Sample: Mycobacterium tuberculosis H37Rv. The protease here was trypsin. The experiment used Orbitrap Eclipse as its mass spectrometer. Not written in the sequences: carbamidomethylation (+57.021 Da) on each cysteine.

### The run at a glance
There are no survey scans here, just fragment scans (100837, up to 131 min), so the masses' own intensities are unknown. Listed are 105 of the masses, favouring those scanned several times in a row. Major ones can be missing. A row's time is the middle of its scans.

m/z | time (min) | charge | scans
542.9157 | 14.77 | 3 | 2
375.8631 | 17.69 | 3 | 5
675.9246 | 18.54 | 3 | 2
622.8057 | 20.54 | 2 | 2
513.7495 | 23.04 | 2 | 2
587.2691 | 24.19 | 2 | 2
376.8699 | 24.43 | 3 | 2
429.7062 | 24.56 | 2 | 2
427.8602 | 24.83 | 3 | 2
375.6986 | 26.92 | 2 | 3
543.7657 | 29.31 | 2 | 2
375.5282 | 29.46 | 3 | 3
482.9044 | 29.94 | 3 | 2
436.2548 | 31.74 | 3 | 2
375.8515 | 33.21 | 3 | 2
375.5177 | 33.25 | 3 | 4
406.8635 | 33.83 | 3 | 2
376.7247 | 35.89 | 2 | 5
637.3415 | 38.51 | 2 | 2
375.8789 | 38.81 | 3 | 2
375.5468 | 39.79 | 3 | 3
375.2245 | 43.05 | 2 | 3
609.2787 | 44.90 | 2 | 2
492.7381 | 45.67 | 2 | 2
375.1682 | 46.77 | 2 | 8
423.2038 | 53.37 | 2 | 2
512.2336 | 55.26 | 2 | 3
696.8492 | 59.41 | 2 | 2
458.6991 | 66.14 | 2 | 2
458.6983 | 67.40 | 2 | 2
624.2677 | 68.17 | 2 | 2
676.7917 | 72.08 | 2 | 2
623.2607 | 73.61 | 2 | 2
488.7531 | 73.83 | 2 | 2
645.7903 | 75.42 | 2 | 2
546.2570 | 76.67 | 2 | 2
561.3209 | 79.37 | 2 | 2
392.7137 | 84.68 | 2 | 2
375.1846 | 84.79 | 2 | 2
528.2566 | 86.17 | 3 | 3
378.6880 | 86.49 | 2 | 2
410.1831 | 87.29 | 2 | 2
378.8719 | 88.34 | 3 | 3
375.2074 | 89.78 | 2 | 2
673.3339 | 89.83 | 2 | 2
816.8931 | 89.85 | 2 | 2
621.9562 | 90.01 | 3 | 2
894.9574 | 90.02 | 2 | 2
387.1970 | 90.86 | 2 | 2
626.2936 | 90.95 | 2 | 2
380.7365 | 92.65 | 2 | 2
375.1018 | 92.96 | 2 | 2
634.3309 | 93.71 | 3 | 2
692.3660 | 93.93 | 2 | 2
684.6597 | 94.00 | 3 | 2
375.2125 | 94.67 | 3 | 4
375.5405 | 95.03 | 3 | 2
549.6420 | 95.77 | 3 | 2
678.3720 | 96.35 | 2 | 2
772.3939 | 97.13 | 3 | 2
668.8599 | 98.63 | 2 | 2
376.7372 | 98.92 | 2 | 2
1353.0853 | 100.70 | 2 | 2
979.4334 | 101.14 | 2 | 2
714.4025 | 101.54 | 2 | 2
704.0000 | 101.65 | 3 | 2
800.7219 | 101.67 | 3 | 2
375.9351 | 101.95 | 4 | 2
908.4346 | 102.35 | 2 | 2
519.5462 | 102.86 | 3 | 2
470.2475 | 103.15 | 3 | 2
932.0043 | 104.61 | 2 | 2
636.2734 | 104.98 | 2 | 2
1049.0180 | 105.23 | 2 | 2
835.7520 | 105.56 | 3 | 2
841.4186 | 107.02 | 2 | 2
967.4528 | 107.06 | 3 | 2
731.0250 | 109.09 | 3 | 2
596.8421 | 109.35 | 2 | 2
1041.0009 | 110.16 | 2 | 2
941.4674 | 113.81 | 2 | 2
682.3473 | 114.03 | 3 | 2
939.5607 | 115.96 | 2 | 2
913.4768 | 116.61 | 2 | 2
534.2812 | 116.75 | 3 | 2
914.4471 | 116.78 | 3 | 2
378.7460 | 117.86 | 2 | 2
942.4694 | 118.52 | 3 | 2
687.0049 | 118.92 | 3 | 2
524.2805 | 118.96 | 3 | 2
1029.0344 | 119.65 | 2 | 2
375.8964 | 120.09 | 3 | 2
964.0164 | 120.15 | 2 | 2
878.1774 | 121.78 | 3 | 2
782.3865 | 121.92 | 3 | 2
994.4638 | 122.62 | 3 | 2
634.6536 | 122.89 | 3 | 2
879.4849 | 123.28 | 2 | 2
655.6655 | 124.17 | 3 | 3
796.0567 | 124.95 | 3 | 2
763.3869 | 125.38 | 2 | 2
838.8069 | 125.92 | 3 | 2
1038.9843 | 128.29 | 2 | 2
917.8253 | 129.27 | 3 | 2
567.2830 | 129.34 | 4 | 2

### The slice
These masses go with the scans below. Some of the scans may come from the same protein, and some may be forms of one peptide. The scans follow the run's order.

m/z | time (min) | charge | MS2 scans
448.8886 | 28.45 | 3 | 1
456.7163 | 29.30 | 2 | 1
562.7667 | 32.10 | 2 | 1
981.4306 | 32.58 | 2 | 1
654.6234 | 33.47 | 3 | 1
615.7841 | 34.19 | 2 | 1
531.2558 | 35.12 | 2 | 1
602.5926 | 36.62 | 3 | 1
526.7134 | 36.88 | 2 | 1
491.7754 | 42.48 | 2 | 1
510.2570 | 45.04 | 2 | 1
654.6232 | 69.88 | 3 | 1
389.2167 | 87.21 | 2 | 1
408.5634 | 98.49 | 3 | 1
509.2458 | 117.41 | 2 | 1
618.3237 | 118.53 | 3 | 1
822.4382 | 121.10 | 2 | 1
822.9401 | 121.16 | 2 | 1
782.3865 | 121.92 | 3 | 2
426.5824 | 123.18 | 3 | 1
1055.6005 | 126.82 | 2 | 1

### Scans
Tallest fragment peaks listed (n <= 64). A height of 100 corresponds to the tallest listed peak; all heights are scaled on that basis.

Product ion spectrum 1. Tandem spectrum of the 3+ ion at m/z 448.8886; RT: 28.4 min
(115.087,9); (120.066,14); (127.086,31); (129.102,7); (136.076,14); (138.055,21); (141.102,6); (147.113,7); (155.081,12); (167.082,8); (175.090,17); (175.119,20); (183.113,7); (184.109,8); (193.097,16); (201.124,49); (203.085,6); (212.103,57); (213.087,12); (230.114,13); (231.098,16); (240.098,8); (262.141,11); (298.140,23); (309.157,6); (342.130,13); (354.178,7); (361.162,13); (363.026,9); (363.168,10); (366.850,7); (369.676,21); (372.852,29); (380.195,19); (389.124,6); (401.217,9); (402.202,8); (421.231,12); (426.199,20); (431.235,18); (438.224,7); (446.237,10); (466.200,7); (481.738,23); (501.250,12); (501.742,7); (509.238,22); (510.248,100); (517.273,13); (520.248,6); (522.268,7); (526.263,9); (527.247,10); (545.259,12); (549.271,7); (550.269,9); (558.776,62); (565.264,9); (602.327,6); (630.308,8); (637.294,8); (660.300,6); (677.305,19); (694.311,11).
Peak assignments:
* 175.119 = y1
* 401.217 = y3
* 438.224 = y8^2
* 481.738 = y9^2
* 510.248 = y10^2
* 558.776 = y11^2
* 372.852 = y11^3
* 201.124 = a2
Assignment: DLPGSSGSSRPER
Reliability: 0.99

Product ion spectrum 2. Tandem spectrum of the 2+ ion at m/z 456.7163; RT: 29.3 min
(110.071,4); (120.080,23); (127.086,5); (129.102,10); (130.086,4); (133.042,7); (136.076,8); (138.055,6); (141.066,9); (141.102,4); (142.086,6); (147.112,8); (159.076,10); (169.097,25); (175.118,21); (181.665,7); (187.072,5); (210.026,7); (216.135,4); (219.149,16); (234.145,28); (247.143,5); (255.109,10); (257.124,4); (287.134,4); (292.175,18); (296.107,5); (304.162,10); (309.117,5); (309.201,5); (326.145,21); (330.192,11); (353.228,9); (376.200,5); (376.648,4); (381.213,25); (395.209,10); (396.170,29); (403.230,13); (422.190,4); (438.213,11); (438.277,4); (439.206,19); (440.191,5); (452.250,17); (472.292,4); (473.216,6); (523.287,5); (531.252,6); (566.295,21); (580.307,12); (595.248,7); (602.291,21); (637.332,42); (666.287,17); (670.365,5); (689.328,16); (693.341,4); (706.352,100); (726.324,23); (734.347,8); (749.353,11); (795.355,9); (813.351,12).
Peak assignments:
* 175.118 = y1
* 595.248 = y5
* 666.287 = y6
* 813.351 = y7
* 247.143 = b2
* 531.252 = y5-64
* 602.291 = y6-64
* 749.353 = y7-64
* 219.149 = a2
* 120.080 = imm. F
Assignment: VFASDM(+15.99)AR
Reliability: 0.90

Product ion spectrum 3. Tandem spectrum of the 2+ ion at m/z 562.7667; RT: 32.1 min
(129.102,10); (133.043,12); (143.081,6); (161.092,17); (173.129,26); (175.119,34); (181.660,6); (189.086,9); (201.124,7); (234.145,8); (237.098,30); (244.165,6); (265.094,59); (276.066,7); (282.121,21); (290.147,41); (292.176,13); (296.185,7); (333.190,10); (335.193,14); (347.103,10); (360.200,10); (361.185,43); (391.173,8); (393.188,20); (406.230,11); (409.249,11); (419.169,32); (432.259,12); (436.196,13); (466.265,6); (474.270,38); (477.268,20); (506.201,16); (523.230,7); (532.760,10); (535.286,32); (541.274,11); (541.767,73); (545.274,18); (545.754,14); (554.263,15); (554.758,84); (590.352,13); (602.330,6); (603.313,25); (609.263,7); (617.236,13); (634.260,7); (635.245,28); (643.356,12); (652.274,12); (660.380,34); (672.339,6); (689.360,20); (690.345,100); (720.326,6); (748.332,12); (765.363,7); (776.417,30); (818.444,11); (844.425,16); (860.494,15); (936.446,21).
Peak assignments:
* 234.145 = y2
* 335.193 = y3
* 406.230 = y4
* 477.268 = y5
* 590.352 = y6
* 776.417 = y8
* 936.446 = y9
* 189.086 = b2
* 129.102 = y1-18
* 161.092 = a2
* 133.043 = imm. C(cam)
Assignment: TSCDALAATSK
Reliability: 0.90

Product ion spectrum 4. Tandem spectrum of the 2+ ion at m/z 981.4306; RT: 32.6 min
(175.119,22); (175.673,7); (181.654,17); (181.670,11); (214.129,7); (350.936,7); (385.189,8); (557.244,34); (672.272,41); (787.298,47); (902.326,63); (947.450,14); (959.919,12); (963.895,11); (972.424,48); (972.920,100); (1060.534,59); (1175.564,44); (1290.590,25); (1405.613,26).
Peak assignments:
* 175.119 = y1
* 947.450 = y10
* 1060.534 = y11
* 1175.564 = y12
* 1290.590 = y13
* 1405.613 = y14
* 214.129 = b2
* 385.189 = b5
* 557.244 = b7
* 672.272 = b8
* 787.298 = b9
* 902.326 = b10
* 972.424 = p-18^2
* 972.920 = p-17^2
Assignment: RGGGGGDDDDIAGSTAAGQER
Reliability: 0.90

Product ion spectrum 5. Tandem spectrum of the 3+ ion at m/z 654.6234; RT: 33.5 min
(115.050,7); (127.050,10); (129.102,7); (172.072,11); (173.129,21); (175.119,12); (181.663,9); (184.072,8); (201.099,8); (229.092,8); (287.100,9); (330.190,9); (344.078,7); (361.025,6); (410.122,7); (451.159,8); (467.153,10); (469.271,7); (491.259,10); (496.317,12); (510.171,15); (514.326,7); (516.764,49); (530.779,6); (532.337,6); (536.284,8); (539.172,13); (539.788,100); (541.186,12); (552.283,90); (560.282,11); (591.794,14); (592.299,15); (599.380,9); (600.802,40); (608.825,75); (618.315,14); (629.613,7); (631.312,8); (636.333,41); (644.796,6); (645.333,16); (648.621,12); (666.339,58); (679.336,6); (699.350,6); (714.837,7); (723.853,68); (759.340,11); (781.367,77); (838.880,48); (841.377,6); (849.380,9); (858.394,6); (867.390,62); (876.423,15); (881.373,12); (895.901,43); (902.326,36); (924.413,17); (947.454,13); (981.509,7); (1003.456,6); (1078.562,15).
Peak assignments:
* 175.119 = y1
* 516.764 = y10^2
* 552.283 = y11^2
* 608.825 = y12^2
* 666.339 = y13^2
* 723.853 = y14^2
* 781.367 = y15^2
* 838.880 = y16^2
* 867.390 = y17^2
* 895.901 = y18^2
* 924.413 = y19^2
* 115.050 = b2
* 172.072 = b3
* 229.092 = b4
* 699.350 = y6-17
* 201.099 = a4
* 648.621 = p-18^3
* 287.100 = int GGGD
Assignment: GGGGGDDDDIAGSTAAGQERR
Reliability: 0.99

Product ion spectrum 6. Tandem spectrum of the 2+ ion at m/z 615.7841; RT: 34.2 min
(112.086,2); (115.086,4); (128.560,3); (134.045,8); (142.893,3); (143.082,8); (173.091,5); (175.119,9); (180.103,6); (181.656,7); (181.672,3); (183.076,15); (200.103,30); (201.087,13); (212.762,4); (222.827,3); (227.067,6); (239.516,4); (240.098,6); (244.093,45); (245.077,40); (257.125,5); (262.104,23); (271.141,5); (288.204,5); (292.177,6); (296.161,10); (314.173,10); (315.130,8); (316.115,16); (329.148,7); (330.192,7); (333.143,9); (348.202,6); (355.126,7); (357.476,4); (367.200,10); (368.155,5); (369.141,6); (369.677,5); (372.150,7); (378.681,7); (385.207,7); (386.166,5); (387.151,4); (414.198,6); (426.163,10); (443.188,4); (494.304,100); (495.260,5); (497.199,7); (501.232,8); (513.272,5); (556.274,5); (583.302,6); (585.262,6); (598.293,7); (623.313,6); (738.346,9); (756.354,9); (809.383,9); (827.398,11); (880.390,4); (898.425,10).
Peak assignments:
* 134.045 = y1
* 262.104 = y2
* 333.143 = y3
* 201.087 = b2
* 314.173 = b3
* 385.207 = b4
* 513.272 = b5
* 756.354 = b7
* 827.398 = b8
* 898.425 = b9
* 244.093 = y2-18
* 245.077 = y2-17
* 315.130 = y3-18
* 316.115 = y3-17
* 386.166 = y4-18
* 387.151 = y4-17
* 183.076 = b2-18
* 296.161 = b3-18
* 367.200 = b4-18
* 495.260 = b5-18
* 623.313 = b6-18
* 738.346 = b7-18
* 809.383 = b8-18
* 173.091 = a2
* 115.086 = int AA-28
* 143.082 = int AA
* 200.103 = int AQ
* 257.125 = int QQ
* 271.141 = int AAQ
* 329.148 = int DAAA
* 372.150 = int QQD
* 443.188 = int AQQD
Assignment: EALAQQDAAAQD
Reliability: 0.99

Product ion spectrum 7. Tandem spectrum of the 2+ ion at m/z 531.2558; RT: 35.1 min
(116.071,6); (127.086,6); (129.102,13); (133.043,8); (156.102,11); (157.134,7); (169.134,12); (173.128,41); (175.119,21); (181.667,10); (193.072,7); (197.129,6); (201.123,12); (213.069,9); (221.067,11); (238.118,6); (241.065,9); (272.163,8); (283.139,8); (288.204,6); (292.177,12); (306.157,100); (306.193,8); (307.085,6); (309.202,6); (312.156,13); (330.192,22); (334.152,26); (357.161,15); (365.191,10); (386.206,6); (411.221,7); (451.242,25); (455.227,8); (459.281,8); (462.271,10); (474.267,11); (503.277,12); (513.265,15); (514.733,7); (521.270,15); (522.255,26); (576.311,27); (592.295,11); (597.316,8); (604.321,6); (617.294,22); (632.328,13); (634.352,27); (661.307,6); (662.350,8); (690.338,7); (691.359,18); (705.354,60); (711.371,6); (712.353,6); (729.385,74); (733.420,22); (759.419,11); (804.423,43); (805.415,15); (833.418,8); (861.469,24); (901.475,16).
Peak assignments:
* 175.119 = y1
* 462.271 = y4
* 576.311 = y5
* 705.354 = y6
* 804.423 = y7
* 901.475 = y8
* 451.242 = y8^2
* 357.161 = b3
* 133.043 = a1
* 522.255 = p-18^2
Assignment: CPVENSLSR
Reliability: 0.99

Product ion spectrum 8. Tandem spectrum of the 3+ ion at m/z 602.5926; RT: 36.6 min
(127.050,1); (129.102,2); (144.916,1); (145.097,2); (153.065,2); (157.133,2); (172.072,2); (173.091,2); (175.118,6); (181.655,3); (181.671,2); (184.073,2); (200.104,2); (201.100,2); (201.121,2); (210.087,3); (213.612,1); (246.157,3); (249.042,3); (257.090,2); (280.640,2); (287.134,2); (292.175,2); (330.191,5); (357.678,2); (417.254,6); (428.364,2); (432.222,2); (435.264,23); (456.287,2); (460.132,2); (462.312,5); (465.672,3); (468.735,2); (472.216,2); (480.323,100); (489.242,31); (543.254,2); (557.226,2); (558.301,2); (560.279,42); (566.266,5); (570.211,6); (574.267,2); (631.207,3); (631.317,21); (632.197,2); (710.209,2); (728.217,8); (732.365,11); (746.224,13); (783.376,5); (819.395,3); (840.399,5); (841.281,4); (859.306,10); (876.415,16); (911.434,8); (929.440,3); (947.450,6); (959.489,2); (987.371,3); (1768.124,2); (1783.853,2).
Compared with scan 4, the neutral mass is about 156.09 Da lighter. The peaks in common include scan 4's y1 and y10. Moved by the same mass: scan 4's b10 to 746.224 (b9 here).
Peak assignments:
* 175.118 = y1
* 432.222 = y3
* 489.242 = y4
* 560.279 = y5
* 280.640 = y5^2
* 631.317 = y6
* 732.365 = y7
* 819.395 = y8
* 876.415 = y9
* 947.450 = y10
* 172.072 = b3
* 746.224 = b9
* 859.306 = b10
* 987.371 = b12
* 287.134 = y2-17
* 472.216 = y4-17
* 543.254 = y5-17
* 357.678 = y7-18^2
* 929.440 = y10-18
* 728.217 = b9-18
* 145.097 = int TA-28
* 173.091 = int TA
* 200.104 = int AAG
Assignment: GGGGGDDDDIAGSTAAGQER
Reliability: 0.99

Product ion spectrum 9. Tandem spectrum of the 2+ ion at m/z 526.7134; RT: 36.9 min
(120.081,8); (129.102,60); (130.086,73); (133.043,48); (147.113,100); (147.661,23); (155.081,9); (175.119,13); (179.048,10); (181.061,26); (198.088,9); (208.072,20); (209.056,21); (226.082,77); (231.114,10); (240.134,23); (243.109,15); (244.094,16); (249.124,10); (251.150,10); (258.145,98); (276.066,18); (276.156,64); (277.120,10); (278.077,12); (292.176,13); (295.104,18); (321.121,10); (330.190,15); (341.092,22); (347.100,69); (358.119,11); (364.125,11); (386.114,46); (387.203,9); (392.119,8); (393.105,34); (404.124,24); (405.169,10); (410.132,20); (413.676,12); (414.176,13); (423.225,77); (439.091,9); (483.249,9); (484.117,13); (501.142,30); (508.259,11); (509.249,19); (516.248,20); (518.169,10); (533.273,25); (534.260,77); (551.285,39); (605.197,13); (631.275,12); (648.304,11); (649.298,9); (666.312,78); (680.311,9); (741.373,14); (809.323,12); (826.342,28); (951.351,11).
Peak assignments: -
Assignment: unknown

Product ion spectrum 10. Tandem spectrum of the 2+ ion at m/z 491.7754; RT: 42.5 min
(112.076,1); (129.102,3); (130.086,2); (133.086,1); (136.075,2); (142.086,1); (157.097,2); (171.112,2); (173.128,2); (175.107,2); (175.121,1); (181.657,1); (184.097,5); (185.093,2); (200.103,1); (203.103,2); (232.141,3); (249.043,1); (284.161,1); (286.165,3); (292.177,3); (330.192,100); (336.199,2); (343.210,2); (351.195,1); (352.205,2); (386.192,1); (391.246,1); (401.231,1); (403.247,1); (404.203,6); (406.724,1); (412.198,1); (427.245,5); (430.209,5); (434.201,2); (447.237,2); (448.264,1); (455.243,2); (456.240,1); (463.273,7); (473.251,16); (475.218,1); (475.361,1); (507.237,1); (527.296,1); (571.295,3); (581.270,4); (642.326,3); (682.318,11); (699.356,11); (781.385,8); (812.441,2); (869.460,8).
Peak assignments:
* 175.121 = y1
* 343.210 = y3
* 571.295 = y5
* 642.326 = y6
* 699.356 = y7
* 812.441 = y8
* 406.724 = y8^2
* 869.460 = y9
* 171.112 = b2
Assignment: IGLGANNPAR
Reliability: 0.99

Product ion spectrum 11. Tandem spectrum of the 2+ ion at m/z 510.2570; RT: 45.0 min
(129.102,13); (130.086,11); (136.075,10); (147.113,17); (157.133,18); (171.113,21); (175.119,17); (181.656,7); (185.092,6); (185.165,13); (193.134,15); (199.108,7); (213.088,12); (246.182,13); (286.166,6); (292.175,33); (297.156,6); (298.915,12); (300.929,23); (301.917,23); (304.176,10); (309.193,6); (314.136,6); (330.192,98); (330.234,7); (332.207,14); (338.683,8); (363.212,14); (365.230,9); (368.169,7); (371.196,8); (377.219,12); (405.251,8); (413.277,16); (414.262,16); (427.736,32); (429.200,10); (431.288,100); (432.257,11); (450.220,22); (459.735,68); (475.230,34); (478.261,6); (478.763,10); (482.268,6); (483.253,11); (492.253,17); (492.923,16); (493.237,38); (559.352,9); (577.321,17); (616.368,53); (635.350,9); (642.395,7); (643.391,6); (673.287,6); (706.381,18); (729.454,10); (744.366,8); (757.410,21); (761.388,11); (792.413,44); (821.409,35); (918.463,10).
Peak assignments:
* 147.113 = y1
* 246.182 = y2
* 635.350 = y5
* 706.381 = y6
* 821.409 = y7
* 918.463 = y8
* 459.735 = y8^2
* 199.108 = b2
* 314.136 = b3
* 129.102 = y1-18
* 130.086 = y1-17
* 757.410 = y7-64
* 427.736 = y8-64^2
* 171.113 = a2
* 478.261 = p-64^2
Assignment: TPDAEM(+15.99)IVK
Reliability: 0.99

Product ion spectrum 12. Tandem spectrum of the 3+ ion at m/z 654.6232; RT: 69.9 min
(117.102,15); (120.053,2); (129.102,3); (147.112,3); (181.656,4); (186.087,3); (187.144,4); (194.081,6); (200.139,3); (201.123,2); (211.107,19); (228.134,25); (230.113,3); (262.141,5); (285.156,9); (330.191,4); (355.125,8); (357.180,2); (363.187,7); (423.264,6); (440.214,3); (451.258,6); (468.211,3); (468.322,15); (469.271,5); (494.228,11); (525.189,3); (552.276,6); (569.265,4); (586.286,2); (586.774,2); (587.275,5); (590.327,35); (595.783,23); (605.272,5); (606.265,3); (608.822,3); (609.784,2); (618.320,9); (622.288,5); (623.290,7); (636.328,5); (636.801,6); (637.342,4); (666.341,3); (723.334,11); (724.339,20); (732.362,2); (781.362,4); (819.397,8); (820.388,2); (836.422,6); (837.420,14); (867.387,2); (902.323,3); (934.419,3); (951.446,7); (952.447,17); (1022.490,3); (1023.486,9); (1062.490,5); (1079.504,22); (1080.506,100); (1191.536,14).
The same precursor as scan 5, but 36 min later. Recurring here: that scan's y11^2, y12^2, y13^2, y15^2 and y17^2.
Peak assignments:
* 552.276 = y11^2
* 608.822 = y12^2
* 666.341 = y13^2
* 781.362 = y15^2
* 867.387 = y17^2
Assignment: GGGGGDDDDIAGSTAAGQERR
Reliability: 0.90
Probably mixed in: VQGADLTQMTDK [z=2] - y1 147.112, b2 228.134, y2 262.141, b3 285.156, y3 363.187, y4 494.228, y5 622.288, y6 723.334, y7 836.422, y8 951.446, y10 1079.504

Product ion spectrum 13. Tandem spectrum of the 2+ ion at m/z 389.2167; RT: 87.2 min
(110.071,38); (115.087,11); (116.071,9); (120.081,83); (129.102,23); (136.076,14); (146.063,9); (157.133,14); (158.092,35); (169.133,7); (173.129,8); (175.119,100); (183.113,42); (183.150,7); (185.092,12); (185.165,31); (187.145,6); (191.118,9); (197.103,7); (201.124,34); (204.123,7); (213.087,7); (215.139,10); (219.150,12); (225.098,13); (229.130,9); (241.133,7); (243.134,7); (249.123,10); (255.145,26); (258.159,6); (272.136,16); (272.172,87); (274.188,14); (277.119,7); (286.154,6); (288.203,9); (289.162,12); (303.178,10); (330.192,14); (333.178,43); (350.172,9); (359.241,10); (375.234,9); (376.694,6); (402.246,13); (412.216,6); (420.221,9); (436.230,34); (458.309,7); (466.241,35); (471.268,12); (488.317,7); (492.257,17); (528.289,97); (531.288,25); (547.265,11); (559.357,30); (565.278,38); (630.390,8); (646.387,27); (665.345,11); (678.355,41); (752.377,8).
Peak assignments:
* 175.119 = y1
* 289.162 = y3
* 436.230 = y4
* 565.278 = y5
* 678.355 = y6
* 158.092 = y1-17
* 272.136 = y3-17
* 547.265 = y5-18
* 185.165 = a2
* 120.081 = imm. F
Assignment: VLEFGGR
Reliability: 0.95
Probably mixed in: EVLASHGAQPR [z=3] - y2 272.172, y4 471.268, y5 528.289, y6 665.345, y7 752.377

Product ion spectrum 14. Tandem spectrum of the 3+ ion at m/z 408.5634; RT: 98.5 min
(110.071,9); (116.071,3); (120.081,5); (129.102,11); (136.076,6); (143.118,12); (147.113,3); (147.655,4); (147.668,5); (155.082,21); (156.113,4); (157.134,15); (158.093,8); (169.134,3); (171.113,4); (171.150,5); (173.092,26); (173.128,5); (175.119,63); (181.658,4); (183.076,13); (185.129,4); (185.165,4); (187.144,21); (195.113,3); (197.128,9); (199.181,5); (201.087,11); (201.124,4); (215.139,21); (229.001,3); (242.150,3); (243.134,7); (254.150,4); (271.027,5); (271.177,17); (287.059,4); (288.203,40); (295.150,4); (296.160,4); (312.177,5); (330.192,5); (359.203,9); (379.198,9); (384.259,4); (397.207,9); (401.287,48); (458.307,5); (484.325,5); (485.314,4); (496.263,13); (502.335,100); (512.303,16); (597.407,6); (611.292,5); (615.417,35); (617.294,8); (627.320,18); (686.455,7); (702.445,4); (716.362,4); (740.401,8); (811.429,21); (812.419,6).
Peak assignments:
* 175.119 = y1
* 312.177 = y2
* 627.320 = y5
* 740.401 = y6
* 811.429 = y7
* 243.134 = b2
* 158.093 = y1-17
* 295.150 = y2-17
* 296.160 = b3-18
* 215.139 = a2
* 242.150 = int AVA
* 110.071 = imm. H
Assignment: IEAVAIDTVHR
Reliability: 0.99
Probably mixed in: EALTLLR [z=2] - b2 201.087, y2 288.203, y3 401.287, y4 502.335, y5 615.417, y6 686.455

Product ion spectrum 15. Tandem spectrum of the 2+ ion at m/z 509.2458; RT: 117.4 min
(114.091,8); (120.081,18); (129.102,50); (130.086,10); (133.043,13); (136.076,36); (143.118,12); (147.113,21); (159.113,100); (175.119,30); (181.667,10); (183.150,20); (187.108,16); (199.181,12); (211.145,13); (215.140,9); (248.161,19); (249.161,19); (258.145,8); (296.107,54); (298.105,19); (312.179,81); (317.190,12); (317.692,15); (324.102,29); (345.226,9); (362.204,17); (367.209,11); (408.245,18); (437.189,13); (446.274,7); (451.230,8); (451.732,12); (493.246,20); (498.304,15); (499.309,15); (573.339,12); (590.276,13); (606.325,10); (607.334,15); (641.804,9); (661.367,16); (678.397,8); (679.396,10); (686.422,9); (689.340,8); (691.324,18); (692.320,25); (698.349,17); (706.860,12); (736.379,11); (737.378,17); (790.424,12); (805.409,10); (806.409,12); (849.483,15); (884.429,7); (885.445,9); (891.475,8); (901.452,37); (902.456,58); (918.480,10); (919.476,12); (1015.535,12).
Peak assignments: -
Assignment: no peptide assigned

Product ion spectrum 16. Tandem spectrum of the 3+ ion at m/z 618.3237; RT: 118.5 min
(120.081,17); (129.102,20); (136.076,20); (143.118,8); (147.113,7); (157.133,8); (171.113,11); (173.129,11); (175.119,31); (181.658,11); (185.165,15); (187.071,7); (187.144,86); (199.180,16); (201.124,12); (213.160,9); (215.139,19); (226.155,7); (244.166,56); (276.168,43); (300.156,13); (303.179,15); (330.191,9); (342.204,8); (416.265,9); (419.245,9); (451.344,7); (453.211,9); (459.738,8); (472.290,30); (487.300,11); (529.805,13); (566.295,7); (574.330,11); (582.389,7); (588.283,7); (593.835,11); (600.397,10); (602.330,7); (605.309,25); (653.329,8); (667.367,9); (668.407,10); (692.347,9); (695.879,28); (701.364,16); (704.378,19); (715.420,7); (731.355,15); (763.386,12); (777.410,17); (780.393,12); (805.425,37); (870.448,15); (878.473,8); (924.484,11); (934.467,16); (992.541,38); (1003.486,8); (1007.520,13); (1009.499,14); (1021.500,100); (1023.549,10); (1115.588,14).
Peak assignments:
* 175.119 = y1
* 692.347 = y6
* 763.386 = y7
* 187.071 = b2
* 300.156 = b3
* 120.081 = imm. F
* 136.076 = imm. Y
Assignment: DAIDKVNAYVAAFNQGR picked at isotope +1
Reliability: 0.30

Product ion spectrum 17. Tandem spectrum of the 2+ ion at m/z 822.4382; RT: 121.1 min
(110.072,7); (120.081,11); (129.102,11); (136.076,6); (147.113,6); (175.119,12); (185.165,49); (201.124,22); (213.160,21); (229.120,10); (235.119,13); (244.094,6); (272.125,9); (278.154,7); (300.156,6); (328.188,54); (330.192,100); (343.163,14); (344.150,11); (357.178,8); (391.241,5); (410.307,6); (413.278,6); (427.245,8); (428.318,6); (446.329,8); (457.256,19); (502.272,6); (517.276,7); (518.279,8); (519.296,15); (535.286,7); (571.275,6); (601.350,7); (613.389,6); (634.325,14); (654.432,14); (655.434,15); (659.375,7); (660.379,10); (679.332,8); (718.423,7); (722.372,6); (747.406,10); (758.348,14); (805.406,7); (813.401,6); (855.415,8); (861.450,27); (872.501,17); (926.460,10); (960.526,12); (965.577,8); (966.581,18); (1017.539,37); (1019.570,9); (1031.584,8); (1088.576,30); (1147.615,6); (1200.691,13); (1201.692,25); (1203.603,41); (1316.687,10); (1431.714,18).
Peak assignments:
* 147.113 = y1
* 278.154 = y2
* 391.241 = y3
* 519.296 = y4
* 634.325 = y5
* 747.406 = y6
* 861.450 = y7
* 960.526 = y8
* 1017.539 = y9
* 1088.576 = y10
* 1203.603 = y11
* 1316.687 = y12
* 1431.714 = y13
* 213.160 = b2
* 328.188 = b3
* 129.102 = y1-18
* 502.272 = y4-17
* 185.165 = a2
* 244.094 = int DAG
* 300.156 = int IDA
* 357.178 = int LDQ
Assignment: LVDIDAGVNLDQLMK
Reliability: 0.99
Probably mixed in: AEAAVPHPVDPIVLGR [z=2] - y1 175.119, b3 272.125, b4 343.163, y6 654.432, y9 965.577

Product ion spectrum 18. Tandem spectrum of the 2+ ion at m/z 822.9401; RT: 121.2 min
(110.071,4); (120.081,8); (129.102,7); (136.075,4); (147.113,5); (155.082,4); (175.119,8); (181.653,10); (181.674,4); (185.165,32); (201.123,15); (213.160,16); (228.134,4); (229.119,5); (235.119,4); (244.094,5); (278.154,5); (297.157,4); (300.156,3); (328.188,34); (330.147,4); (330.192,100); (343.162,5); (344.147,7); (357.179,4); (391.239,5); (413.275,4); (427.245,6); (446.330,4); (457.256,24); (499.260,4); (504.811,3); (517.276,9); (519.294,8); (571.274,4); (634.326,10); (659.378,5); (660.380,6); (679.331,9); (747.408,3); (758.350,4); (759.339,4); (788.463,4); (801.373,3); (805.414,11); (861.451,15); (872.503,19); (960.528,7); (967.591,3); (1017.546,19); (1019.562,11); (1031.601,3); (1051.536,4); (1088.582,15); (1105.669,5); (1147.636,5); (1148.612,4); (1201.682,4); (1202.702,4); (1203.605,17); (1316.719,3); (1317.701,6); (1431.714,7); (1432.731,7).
Peak assignments:
* 147.113 = y1
* 278.154 = y2
* 391.239 = y3
* 519.294 = y4
* 634.326 = y5
* 747.408 = y6
* 861.451 = y7
* 960.528 = y8
* 1017.546 = y9
* 1088.582 = y10
* 1203.605 = y11
* 1431.714 = y13
* 213.160 = b2
* 328.188 = b3
* 129.102 = y1-18
* 185.165 = a2
* 228.134 = int AGV
* 244.094 = int DAG
* 300.156 = int IDA
* 343.162 = int NLD
* 344.147 = int DID
* 357.179 = int LDQ
Assignment: LVDIDAGVNLDQLMK picked at isotope +1
Reliability: 0.99

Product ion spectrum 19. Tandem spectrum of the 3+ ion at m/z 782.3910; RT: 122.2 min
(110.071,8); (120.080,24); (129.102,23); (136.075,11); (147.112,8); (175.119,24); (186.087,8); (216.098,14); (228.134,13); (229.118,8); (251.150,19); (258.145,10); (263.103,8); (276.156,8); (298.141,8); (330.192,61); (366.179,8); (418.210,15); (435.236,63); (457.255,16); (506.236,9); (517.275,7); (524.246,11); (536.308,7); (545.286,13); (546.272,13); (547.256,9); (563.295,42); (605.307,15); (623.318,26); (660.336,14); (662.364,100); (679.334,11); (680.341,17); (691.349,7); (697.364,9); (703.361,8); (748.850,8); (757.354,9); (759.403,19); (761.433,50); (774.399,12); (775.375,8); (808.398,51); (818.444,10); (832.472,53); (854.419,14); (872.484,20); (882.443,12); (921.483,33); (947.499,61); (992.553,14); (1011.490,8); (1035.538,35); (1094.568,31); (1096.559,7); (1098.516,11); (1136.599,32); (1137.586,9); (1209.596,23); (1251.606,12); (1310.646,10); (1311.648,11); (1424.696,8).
Peak assignments:
* 175.119 = y1
* 435.236 = y3
* 563.295 = y4
* 662.364 = y5
* 761.433 = y6
* 832.472 = y7
* 947.499 = y8
* 1094.568 = y9
* 1209.596 = y10
* 605.307 = y10^2
* 1310.646 = y11
* 1424.696 = y12
* 251.150 = b2
* 366.179 = b3
* 524.246 = b5
* 623.318 = b6
* 680.341 = b7
* 808.398 = b8
* 921.483 = b9
* 1035.538 = b10
* 1251.606 = b12
* 757.354 = b14^2
* 418.210 = y3-17
* 545.286 = y4-18
* 546.272 = y4-17
* 506.236 = b5-18
* 186.087 = int GQ
* 216.098 = int NT
* 228.134 = int LN
* 258.145 = int GTV
* 263.103 = int DF
* 110.071 = imm. H
* 120.080 = imm. F
* 136.075 = imm. Y
* 1311.648 = y11 iso1
Assignment: LHDGTVGQLNTDFDAVVQPYR
Reliability: 0.99
Probably mixed in: LDSITYLVLDDAAR [z=2] - b2 229.118, y6 660.336, y7 759.403, y8 872.484, y10 1136.599

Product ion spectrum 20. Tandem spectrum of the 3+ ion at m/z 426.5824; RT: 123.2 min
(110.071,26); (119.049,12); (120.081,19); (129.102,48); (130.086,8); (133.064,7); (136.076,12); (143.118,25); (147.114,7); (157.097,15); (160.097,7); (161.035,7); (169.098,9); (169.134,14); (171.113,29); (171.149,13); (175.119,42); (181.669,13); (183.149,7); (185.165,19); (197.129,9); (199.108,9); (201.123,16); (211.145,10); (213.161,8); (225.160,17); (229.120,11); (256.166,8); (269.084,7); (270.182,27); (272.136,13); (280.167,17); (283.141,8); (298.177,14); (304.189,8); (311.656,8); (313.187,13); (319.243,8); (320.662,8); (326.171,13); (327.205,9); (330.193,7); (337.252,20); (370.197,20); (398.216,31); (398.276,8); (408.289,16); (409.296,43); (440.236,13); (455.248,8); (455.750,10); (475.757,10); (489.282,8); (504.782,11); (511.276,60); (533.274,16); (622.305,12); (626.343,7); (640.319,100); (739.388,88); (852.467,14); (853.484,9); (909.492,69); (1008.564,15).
Peak assignments:
* 175.119 = y1
* 440.236 = y3
* 511.276 = y4
* 640.319 = y5
* 320.662 = y5^2
* 739.388 = y6
* 370.197 = y6^2
* 852.467 = y7
* 909.492 = y8
* 455.248 = y8^2
* 1008.564 = y9
* 504.782 = y9^2
* 171.113 = b2
* 270.182 = b3
* 622.305 = y5-18
* 311.656 = y5-18^2
* 143.118 = a2
* 129.102 = int GV-28
* 157.097 = int GV
* 185.165 = int LV-28
* 201.123 = int VE-28
* 213.161 = int LV
* 229.120 = int VE
* 256.166 = int GVV
* 313.187 = int GVVG
* 110.071 = imm. H
Assignment: LGVVGLVEAQHR
Reliability: 0.99

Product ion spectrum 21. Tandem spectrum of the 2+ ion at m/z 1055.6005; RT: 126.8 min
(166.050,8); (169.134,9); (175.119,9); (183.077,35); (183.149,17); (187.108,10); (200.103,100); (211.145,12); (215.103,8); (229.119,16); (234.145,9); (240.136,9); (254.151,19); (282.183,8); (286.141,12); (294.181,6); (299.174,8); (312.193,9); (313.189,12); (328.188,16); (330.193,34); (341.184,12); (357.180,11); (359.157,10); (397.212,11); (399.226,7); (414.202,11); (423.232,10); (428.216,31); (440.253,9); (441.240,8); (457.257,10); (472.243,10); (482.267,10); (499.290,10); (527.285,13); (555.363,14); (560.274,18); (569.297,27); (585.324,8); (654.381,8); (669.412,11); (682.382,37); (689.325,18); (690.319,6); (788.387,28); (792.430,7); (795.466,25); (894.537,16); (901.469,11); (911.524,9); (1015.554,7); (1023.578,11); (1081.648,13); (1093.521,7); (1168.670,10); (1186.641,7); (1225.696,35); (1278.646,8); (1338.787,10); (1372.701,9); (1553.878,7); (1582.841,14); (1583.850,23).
Peak assignments:
* 175.119 = y1
* 555.363 = y5
* 669.412 = y6
* 911.524 = y8
* 1081.648 = y10
* 1168.670 = y11
* 1225.696 = y12
* 1338.787 = y13
* 1553.878 = y15
* 240.136 = b3-18
* 341.184 = b4-18
* 440.253 = b5-18
Assignment: GTVTVVNTLGSGILENPGLLR
Reliability: 0.90
Probably mixed in: AQIDVPLTEQLIVEYYSK [z=2] - b2 200.103, y2 234.145, b3 313.189, y3 397.212, b4 428.216, b5 527.285, y4 560.274, y6 788.387, y7 901.469, y11 1372.701, y13 1582.841

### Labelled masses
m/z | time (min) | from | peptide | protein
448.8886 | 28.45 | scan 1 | DLPGSSGSSRPER | Rv2567 (or a close relative)
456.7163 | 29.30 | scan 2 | VFASDM(+15.99)AR | dprE1
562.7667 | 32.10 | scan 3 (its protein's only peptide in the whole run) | TSCDALAATSK | Rv2240c (rests on one peptide)
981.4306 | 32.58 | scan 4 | RGGGGGDDDDIAGSTAAGQER | pup
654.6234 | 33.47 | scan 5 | GGGGGDDDDIAGSTAAGQERR | pup
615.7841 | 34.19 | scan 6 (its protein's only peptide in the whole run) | EALAQQDAAAQD | Rv1262c (rests on one peptide)
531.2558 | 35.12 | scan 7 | CPVENSLSR | cpsY
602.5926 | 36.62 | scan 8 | GGGGGDDDDIAGSTAAGQER | pup
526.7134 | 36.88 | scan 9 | no label | -
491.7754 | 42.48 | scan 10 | IGLGANNPAR | cpsY
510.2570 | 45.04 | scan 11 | TPDAEM(+15.99)IVK | dprE1
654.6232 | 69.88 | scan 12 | GGGGGDDDDIAGSTAAGQERR | pup
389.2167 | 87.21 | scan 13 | VLEFGGR | dprE1
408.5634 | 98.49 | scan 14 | IEAVAIDTVHR | Probable conserved membrane protein (O53650)
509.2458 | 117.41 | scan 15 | no label | -
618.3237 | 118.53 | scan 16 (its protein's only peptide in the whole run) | DAIDKVNAYVAAFNQGR picked at isotope +1 (only a guess) | Rv2240c, if the peptide is right (rests on one peptide)
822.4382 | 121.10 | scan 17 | LVDIDAGVNLDQLMK | dprE1
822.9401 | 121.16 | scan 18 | LVDIDAGVNLDQLMK picked at isotope +1 | dprE1
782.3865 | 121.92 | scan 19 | LHDGTVGQLNTDFDAVVQPYR | Probable conserved membrane protein (O53650)
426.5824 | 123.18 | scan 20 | LGVVGLVEAQHR | Rv2567 (or a close relative)
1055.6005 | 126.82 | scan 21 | GTVTVVNTLGSGILENPGLLR | Rv2567 (or a close relative)

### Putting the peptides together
- Scans 1, 20 and 21: 3 peptides of Uncharacterized protein Rv2567 (Rv2567, P9WL97). These scans cover residues 333-365 and 800-812 of its 884 residues. Each could also come from a close relative.
- Scans 2, 11, 13, 17 and 18: 4 peptides of Decaprenylphosphoryl-beta-D-ribose oxidase (dprE1, P9WJF1). These scans cover residues 29-37, 89-103, 407-413 and 449-456 of its 461 residues.
- Scans 4, 5, 8 and 12: 3 peptides of Prokaryotic ubiquitin-like protein Pup (pup, P9WHN5). These scans cover residues 8-29 of its 64 residues.
- Scans 7 and 10: 2 peptides of Exopolysaccharide phosphotransferase CpsY (cpsY, P9WGD1). These scans cover residues 157-165 and 352-361 of its 532 residues.
- Scans 14 and 19: 2 peptides of Probable conserved membrane protein (Rv0199, O53650). These scans cover residues 106-126 and 140-150 of its 219 residues.